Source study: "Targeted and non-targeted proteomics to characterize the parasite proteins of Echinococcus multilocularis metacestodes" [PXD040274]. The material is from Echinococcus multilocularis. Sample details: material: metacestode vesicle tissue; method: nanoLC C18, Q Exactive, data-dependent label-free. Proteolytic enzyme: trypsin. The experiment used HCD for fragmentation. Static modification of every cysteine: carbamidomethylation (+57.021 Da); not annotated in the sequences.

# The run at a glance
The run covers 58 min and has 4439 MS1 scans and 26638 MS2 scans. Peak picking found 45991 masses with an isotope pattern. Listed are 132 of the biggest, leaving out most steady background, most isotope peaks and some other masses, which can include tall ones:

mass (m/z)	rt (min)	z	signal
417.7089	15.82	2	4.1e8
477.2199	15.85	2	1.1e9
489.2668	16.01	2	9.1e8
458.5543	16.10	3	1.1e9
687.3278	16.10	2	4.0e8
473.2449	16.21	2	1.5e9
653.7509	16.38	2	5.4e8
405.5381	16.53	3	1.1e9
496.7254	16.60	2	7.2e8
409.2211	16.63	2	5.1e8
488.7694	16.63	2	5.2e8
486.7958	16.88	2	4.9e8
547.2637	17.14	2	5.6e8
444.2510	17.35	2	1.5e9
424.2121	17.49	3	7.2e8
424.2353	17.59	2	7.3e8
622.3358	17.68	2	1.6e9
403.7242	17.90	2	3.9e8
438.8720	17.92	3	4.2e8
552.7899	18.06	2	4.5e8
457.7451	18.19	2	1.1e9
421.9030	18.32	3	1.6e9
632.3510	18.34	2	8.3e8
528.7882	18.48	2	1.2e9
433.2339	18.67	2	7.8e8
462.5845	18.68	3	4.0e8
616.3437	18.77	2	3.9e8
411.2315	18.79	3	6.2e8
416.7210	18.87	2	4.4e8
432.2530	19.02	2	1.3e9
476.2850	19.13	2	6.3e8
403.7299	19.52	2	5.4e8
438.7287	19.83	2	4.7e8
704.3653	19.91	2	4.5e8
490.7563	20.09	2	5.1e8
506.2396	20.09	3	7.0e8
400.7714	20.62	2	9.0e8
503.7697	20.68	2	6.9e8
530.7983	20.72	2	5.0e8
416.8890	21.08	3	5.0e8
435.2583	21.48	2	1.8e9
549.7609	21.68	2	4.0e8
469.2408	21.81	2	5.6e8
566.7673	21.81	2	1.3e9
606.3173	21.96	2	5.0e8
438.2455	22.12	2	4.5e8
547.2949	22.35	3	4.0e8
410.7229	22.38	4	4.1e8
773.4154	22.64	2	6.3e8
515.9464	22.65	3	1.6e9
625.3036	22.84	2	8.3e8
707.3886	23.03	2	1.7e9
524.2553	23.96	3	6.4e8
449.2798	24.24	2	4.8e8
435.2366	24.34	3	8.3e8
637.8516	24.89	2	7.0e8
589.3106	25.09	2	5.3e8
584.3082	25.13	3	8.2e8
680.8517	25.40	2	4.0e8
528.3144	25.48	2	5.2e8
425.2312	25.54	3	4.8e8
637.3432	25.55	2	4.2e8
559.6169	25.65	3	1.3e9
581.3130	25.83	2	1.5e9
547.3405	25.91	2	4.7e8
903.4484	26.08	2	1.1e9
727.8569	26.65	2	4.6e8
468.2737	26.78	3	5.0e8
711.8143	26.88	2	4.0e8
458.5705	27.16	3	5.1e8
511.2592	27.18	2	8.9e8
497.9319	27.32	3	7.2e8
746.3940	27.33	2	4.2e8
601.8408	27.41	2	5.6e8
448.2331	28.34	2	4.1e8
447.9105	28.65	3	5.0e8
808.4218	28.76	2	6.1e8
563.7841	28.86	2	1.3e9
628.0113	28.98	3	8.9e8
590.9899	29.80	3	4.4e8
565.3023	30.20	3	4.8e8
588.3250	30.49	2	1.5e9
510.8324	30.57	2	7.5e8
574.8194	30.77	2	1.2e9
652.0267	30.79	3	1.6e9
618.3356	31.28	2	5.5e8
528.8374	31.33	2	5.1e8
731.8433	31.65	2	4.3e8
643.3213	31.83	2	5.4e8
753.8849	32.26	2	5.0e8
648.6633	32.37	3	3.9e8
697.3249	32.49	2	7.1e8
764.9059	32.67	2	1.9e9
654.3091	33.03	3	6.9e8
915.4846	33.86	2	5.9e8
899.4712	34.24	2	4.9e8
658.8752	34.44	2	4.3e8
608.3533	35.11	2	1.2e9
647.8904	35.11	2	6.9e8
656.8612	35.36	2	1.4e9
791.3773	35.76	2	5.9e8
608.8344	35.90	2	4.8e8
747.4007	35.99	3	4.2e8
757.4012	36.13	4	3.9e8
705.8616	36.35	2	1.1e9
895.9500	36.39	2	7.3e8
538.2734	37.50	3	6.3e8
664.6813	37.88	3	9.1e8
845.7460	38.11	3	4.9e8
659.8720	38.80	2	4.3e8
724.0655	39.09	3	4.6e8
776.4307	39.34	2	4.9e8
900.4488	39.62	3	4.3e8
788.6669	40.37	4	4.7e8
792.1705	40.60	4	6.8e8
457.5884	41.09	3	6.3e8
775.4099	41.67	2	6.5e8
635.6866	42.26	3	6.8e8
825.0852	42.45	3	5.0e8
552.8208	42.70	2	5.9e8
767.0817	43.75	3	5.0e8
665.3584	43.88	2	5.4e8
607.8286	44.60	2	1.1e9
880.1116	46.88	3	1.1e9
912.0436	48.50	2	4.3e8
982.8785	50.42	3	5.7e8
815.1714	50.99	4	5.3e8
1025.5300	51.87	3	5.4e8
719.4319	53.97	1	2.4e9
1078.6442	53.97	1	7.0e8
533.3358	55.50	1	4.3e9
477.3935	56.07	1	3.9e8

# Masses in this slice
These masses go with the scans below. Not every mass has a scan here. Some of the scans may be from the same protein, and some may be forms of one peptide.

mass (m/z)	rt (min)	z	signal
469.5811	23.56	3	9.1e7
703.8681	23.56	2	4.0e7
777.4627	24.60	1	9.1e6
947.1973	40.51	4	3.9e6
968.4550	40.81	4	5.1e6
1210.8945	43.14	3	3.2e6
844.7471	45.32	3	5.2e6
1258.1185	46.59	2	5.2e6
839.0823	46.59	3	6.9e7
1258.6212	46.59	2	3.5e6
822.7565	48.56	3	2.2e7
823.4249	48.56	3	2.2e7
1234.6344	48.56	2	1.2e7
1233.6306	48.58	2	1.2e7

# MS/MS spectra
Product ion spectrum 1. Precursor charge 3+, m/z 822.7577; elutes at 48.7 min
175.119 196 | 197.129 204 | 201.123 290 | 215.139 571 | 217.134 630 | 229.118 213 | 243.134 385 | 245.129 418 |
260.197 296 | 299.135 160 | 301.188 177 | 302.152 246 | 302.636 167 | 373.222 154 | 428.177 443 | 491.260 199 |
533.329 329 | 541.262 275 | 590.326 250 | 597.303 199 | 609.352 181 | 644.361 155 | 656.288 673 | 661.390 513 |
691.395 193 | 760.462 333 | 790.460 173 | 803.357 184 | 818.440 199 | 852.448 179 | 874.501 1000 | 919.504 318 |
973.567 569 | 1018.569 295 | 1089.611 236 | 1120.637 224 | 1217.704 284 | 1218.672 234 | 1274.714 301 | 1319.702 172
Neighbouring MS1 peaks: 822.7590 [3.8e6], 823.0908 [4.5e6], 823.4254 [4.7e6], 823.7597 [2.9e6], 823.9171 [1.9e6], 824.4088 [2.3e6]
Possible peptides:
#1 IEPSNELDFFGPFVNVQSSVIK - 99%
Source protein: Vesicle associated membrane protein vamp (EmuJ_001122200, A0A068YJK7)
Fragment assignments: y2+ (260.197), y5+ (533.329), y6+ (661.390), y7+ (760.462), y8+ (874.501), y9+ (973.567), y10+ (1120.637), y11+ (1217.704), y11++ (609.352), y12+ (1274.714), b2+ (243.134), b5+ (541.262), y6-NH3+ (644.361), a2+ (215.139), int LD-CO (201.123), int PF-CO (217.134), int LD (229.118), int PF (245.129), int PSN (299.135), int FGP (302.152), int EPSN (428.177), int PSNELD (656.288)

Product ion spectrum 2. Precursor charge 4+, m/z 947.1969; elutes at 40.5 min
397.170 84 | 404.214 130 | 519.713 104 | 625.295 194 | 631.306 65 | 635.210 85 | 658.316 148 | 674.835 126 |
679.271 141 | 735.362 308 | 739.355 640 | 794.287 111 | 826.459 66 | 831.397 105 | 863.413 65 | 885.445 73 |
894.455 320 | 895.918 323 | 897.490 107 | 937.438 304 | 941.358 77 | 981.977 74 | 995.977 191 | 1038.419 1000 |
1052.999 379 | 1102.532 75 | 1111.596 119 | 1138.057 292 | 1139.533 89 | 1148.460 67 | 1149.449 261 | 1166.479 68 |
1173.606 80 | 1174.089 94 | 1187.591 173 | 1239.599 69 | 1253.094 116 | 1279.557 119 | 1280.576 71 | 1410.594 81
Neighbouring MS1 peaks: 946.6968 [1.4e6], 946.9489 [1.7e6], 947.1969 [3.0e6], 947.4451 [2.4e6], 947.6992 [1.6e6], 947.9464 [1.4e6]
Possible peptides:
#1 RYCVRPSCGIVEPSETVNVAVMLQPFDCDGAEK selected as M+2 - 99%
Source protein: Vesicle associated membrane protein vamp (EmuJ_001122200, A0A068YJK7)
Fragment assignments: y4+ (404.214), y6+ (679.271), y8+ (941.358), y9+ (1038.419), y9++ (519.713), y10+ (1166.479), y11+ (1279.557), y12+ (1410.594), b10++ (625.295), b11++ (674.835), b12++ (739.355), b14++ (831.397), b15++ (895.918), b17++ (995.977), b18++ (1052.999), b19++ (1102.532), b20++ (1138.057), b21++ (1187.591), b22++ (1253.094), y10-H2O+ (1148.460), y10-NH3+ (1149.449), b16-H2O++ (937.438), int PFDCD (635.210)

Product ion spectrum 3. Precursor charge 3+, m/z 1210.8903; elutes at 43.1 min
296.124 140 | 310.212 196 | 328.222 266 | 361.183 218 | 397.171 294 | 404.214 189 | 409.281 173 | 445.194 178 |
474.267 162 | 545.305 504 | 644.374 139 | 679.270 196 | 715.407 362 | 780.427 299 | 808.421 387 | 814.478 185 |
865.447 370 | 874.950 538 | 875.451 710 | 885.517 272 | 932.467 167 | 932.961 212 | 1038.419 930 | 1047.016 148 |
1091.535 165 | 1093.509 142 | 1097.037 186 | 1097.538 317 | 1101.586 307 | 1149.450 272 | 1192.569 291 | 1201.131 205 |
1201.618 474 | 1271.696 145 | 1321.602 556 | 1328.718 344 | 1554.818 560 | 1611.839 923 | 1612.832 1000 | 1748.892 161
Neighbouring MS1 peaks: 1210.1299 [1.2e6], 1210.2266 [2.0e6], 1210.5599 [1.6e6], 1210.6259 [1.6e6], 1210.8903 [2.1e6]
Possible peptides:
#1 YCVRPSCGIVEPSETVN[+0.9840]VAVMLQPFDCDGAEK selected as M+2 - 40%
#2 YCVRPSCGIVEPSETVNVAVMLQPFDCDGAEK selected as M+3 - 15%
Deamidation and a 13C precursor both add about 1 Da.
Source protein: Vesicle associated membrane protein vamp (EmuJ_001122200, A0A068YJK7), if the peptide is right
Fragment assignments for the first candidate: y4+ (404.214), y6+ (679.270), y9+ (1038.419), b10+ (1192.569), b11+ (1321.602), y10-NH3+ (1149.450)

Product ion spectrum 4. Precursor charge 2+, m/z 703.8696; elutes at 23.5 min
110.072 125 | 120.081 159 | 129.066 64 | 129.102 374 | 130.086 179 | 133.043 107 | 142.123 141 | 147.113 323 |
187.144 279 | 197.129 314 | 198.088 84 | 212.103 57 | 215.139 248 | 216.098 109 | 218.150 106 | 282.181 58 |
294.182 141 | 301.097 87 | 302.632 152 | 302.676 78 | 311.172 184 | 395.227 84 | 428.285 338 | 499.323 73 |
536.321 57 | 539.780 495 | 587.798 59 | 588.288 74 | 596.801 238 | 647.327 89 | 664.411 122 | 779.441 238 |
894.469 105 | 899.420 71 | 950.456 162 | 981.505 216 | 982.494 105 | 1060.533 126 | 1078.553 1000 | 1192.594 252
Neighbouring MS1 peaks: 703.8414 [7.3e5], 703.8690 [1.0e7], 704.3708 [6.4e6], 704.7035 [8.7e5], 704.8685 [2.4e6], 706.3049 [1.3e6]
Possible peptides:
#1 LTNPSDDRITFK - 99%
Source protein: Vesicle associated membrane protein vamp (EmuJ_001122200, A0A068YJK7)
Fragment assignments: y1+ (147.113), y2+ (294.182), y3+ (395.227), y5+ (664.411), y6+ (779.441), y7+ (894.469), y8+ (981.505), y9+ (1078.553), y9++ (539.780), y10+ (1192.594), y10++ (596.801), y11++ (647.327), b2+ (215.139), b8+ (899.420), y1-H2O+ (129.102), y1-NH3+ (130.086), y9-H2O+ (1060.533), y10-H2O++ (587.798), y10-NH3++ (588.288), b2-H2O+ (197.129), b3-H2O+ (311.172), a2+ (187.144), int TN-H2O (198.088), int NP (212.103), int TN (216.098), immonium F (120.081)

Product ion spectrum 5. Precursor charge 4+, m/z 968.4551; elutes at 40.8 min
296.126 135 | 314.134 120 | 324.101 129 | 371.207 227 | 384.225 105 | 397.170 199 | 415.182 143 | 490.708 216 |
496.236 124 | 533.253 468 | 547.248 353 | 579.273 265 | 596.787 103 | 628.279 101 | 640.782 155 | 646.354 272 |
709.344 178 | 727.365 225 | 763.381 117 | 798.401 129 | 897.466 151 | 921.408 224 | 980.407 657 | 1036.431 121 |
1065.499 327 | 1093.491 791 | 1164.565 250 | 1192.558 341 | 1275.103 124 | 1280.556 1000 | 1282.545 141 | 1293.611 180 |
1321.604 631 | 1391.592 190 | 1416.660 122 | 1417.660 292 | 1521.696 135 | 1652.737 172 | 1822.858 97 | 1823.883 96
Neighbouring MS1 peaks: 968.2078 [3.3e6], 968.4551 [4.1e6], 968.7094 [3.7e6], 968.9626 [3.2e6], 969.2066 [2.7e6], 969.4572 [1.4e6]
Possible peptides:
#1 YCVRPSCGIVEPSETVNVAVMLQPFDCDGAEKNK selected as M+1 - 90%
Source protein: Vesicle associated membrane protein vamp (EmuJ_001122200, A0A068YJK7)
Fragment assignments: y6+ (646.354), y8+ (921.408), y9+ (1036.431), y11+ (1280.556), y11++ (640.782), y13+ (1521.696), y14+ (1652.737), y16+ (1822.858), y23++ (1275.103), y29+++ (1065.499), b2+ (324.101), b4+ (579.273), b8+ (980.407), b8++ (490.708), b9+ (1093.491), b9++ (547.248), b10+ (1192.558), b10++ (596.787), b11+ (1321.604), y12-NH3+ (1391.592), a10+ (1164.565), a11+ (1293.611), int EPS-H2O (296.126), int EPS (314.134), int VNVA (384.225), int PSET (415.182)

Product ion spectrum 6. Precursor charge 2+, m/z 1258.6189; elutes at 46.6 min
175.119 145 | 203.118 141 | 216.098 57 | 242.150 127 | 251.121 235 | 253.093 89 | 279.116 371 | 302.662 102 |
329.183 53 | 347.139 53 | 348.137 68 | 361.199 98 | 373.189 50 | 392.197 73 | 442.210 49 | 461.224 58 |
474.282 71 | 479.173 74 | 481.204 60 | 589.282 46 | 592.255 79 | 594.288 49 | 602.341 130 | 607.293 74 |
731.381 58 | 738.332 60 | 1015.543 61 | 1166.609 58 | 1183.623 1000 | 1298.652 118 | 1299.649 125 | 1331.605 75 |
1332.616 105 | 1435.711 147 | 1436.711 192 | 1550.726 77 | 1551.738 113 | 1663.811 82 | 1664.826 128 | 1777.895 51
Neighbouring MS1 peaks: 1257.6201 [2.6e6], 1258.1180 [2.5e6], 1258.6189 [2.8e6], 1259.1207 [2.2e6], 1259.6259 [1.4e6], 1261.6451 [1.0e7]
Possible peptides:
#1 FMIQSMILDHDPAGNLEQIWR selected as M+2 - 99%
Source protein: Vesicle associated membrane protein vamp (EmuJ_001122200, A0A068YJK7)
Fragment assignments: y1+ (175.119), y2+ (361.199), y3+ (474.282), y4+ (602.341), y5+ (731.381), y8+ (1015.543), y10+ (1183.623), y11+ (1298.652), y12+ (1435.711), y13+ (1550.726), y14+ (1663.811), b2+ (279.116), b3+ (392.197), b5+ (607.293), b6+ (738.332), b11+ (1331.605), y10-NH3+ (1166.609), b5-H2O+ (589.282), a2+ (251.121), int QS (216.098), int IQ (242.150), int DH (253.093), int IQS (329.183), int QSM (347.139), int MIQ (373.189), int LDHD (481.204), y11+ M+1 (1299.649), b11+ M+1 (1332.616), y12+ M+1 (1436.711), y13+ M+1 (1551.738), y14+ M+1 (1664.826)

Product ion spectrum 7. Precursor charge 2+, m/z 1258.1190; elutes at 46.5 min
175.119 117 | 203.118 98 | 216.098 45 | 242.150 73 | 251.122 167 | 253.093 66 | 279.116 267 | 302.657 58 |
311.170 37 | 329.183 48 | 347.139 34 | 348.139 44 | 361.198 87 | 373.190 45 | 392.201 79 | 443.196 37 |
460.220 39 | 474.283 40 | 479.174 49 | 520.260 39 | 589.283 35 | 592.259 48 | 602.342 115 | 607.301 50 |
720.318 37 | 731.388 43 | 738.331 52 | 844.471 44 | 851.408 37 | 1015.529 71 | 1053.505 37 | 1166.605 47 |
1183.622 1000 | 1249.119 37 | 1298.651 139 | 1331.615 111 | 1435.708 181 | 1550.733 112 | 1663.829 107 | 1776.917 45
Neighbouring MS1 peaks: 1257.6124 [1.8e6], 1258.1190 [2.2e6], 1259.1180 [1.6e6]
Possible peptides:
#1 FMIQSMILDHDPAGNLEQIWR selected as M+1 - 99%
Source protein: Vesicle associated membrane protein vamp (EmuJ_001122200, A0A068YJK7)
Fragment assignments: y1+ (175.119), y2+ (361.198), y3+ (474.283), y4+ (602.342), y5+ (731.388), y6+ (844.471), y8+ (1015.529), y10+ (1183.622), y11+ (1298.651), y12+ (1435.708), y13+ (1550.733), y14+ (1663.829), y15+ (1776.917), b2+ (279.116), b3+ (392.201), b4+ (520.260), b6+ (738.331), b7+ (851.408), b11+ (1331.615), y10-NH3+ (1166.605), y18-NH3++ (1053.505), b5-H2O+ (589.283), b6-H2O+ (720.318), a2+ (251.122), precursor-NH3++ (1249.119), int QS (216.098), int IQ (242.150), int DH (253.093), int IQS-H2O (311.170), int IQS (329.183), int QSM (347.139), int MIQ (373.190), int MIQS (460.220)

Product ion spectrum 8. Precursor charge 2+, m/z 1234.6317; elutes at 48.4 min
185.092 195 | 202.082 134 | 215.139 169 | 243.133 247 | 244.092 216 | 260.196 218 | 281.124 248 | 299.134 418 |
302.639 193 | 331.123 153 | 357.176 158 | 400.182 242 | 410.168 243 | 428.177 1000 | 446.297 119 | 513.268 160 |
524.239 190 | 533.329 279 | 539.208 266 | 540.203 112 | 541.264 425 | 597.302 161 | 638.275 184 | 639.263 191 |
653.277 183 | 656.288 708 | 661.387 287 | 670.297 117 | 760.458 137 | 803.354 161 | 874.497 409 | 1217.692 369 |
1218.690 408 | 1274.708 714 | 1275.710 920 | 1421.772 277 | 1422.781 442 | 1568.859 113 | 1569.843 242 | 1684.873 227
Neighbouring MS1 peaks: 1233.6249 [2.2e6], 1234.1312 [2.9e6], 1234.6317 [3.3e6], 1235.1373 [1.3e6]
Possible peptides:
#1 IEPSNELDFFGPFVNVQSSVIK selected as M+2 - 99%
Source protein: Vesicle associated membrane protein vamp (EmuJ_001122200, A0A068YJK7)
Fragment assignments: y2+ (260.196), y4+ (446.297), y5+ (533.329), y6+ (661.387), y7+ (760.458), y8+ (874.497), y11+ (1217.692), y12+ (1274.708), y13+ (1421.772), b2+ (243.133), b5+ (541.264), b6+ (670.297), b5-NH3+ (524.239), b6-NH3+ (653.277), a2+ (215.139), a5+ (513.268), int PSN-H2O (281.124), int PSN (299.134), int SNE (331.123), int NEL (357.176), int DFF (410.168), int EPSN (428.177), int PSNELD (656.288), y11+ M+1 (1218.690), y12+ M+1 (1275.710), y13+ M+1 (1422.781)

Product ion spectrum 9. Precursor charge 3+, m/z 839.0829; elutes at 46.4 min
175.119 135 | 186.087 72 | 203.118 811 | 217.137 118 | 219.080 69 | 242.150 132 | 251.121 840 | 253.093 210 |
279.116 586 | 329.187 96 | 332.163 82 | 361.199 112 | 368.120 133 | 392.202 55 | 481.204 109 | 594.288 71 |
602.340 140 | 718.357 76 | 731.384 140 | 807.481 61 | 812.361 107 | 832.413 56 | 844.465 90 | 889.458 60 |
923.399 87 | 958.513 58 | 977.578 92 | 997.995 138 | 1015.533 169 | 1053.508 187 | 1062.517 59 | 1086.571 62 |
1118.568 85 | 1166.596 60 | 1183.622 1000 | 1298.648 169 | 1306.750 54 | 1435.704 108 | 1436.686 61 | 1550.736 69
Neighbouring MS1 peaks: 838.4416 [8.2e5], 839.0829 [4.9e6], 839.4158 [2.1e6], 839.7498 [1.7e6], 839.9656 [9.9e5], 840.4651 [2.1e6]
Possible peptides:
#1 FMIQSMILDHDPAGNLEQIWR selected as M+1 - 99%
Source protein: Vesicle associated membrane protein vamp (EmuJ_001122200, A0A068YJK7)
Fragment assignments: y1+ (175.119), y2+ (361.199), y4+ (602.340), y5+ (731.384), y6+ (844.465), y7+ (958.513), y8+ (1015.533), y9+ (1086.571), y10+ (1183.622), y11+ (1298.648), y12+ (1435.704), y12++ (718.357), y13+ (1550.736), y14++ (832.413), y17++ (997.995), y19++ (1118.568), b2+ (279.116), b3+ (392.202), y10-NH3+ (1166.596), y18-NH3++ (1053.508), a2+ (251.121), int SM (219.080), int IQ (242.150), int DH (253.093), int SMI (332.163), int DHD (368.120), int LDHD (481.204)

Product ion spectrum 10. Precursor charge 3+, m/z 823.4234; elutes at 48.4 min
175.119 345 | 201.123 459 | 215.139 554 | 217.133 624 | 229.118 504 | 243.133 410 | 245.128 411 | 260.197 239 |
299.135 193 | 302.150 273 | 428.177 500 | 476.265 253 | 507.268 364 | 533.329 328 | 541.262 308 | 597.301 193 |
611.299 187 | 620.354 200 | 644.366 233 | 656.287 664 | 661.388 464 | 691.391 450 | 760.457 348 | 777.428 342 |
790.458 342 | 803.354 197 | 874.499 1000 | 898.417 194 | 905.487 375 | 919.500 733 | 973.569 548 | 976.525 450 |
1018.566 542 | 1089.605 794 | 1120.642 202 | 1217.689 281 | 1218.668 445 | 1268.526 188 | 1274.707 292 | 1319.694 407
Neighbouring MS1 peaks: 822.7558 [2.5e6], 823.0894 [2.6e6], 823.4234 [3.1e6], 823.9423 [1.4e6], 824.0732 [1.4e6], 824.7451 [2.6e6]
Possible peptides:
#1 IEPSNELDFFGPFVNVQSSVIK selected as M+2 - 99%
Source protein: Vesicle associated membrane protein vamp (EmuJ_001122200, A0A068YJK7)
Fragment assignments: y2+ (260.197), y5+ (533.329), y6+ (661.388), y7+ (760.457), y8+ (874.499), y9+ (973.569), y10+ (1120.642), y11+ (1217.689), y12+ (1274.707), b2+ (243.133), b5+ (541.262), b8+ (898.417), y6-NH3+ (644.366), a2+ (215.139), int PSN (299.135), int FGP (302.150), int EPSN (428.177), int PSNELD (656.287)

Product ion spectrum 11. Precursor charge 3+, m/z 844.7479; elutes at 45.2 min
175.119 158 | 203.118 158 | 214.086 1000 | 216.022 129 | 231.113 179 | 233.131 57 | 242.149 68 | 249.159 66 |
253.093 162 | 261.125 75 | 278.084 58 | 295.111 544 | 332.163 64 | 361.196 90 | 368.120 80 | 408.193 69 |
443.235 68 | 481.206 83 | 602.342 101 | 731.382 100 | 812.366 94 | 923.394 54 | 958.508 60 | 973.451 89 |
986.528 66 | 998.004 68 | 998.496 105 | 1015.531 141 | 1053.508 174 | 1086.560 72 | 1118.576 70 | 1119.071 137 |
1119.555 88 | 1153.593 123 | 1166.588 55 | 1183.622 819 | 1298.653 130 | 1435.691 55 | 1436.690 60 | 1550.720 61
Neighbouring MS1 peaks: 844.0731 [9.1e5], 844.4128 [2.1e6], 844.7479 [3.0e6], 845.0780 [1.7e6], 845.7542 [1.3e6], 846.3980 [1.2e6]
Possible peptides:
#1 FM[+15.9949]IQSMILDHDPAGNLEQIWR selected as M+2 - 99%
Source protein: Vesicle associated membrane protein vamp (EmuJ_001122200, A0A068YJK7)
Fragment assignments: y1+ (175.119), y2+ (361.196), y4+ (602.342), y5+ (731.382), y7+ (958.508), y8+ (1015.531), y9+ (1086.560), y10+ (1183.622), y11+ (1298.653), y12+ (1435.691), y13+ (1550.720), y17++ (998.004), y19++ (1118.576), b2+ (295.111), b3+ (408.193), y8-NH3+ (998.496), y10-NH3+ (1166.588), y18-NH3++ (1053.508), b2-CH4SO+ (231.113), int M[+15.9949]I-CO (233.131), int IQ (242.149), int DH (253.093), int M[+15.9949]I (261.125), int SMI (332.163), int DHD (368.120), int LDHD (481.206), y19++ M+1 (1119.071), y12+ M+1 (1436.690)

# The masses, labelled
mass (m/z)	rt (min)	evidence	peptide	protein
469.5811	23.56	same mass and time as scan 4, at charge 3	LTNPSDDRITFK	Vesicle associated membrane protein vamp (A0A068YJK7)
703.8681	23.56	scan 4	LTNPSDDRITFK	Vesicle associated membrane protein vamp (A0A068YJK7)
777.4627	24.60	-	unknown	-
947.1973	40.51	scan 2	RYCVRPSCGIVEPSETVNVAVMLQPFDCDGAEK selected as M+2	Vesicle associated membrane protein vamp (A0A068YJK7)
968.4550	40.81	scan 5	YCVRPSCGIVEPSETVNVAVMLQPFDCDGAEKNK selected as M+1	Vesicle associated membrane protein vamp (A0A068YJK7)
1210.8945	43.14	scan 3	YCVRPSCGIVEPSETVN[+0.9840]VAVMLQPFDCDGAEK selected as M+2 (only a guess)	Vesicle associated membrane protein vamp (A0A068YJK7), if the peptide is right
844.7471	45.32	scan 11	FM[+15.9949]IQSMILDHDPAGNLEQIWR selected as M+2	Vesicle associated membrane protein vamp (A0A068YJK7)
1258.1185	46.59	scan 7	FMIQSMILDHDPAGNLEQIWR selected as M+1	Vesicle associated membrane protein vamp (A0A068YJK7)
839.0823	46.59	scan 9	FMIQSMILDHDPAGNLEQIWR selected as M+1	Vesicle associated membrane protein vamp (A0A068YJK7)
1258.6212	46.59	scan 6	FMIQSMILDHDPAGNLEQIWR selected as M+2	Vesicle associated membrane protein vamp (A0A068YJK7)
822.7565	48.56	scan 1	IEPSNELDFFGPFVNVQSSVIK	Vesicle associated membrane protein vamp (A0A068YJK7)
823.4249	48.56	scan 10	IEPSNELDFFGPFVNVQSSVIK selected as M+2	Vesicle associated membrane protein vamp (A0A068YJK7)
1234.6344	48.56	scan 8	IEPSNELDFFGPFVNVQSSVIK selected as M+2	Vesicle associated membrane protein vamp (A0A068YJK7)
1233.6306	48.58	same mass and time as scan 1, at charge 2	IEPSNELDFFGPFVNVQSSVIK	Vesicle associated membrane protein vamp (A0A068YJK7)

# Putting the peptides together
- Scans 1, 2, 4, 5, 6, 7, 8, 9, 10 and 11: 5 peptides of Vesicle associated membrane protein vamp (EmuJ_001122200, A0A068YJK7). These scans cover residues 11-44, 52-86 and 89-109 of its 335 residues. Scan 3 may belong here too.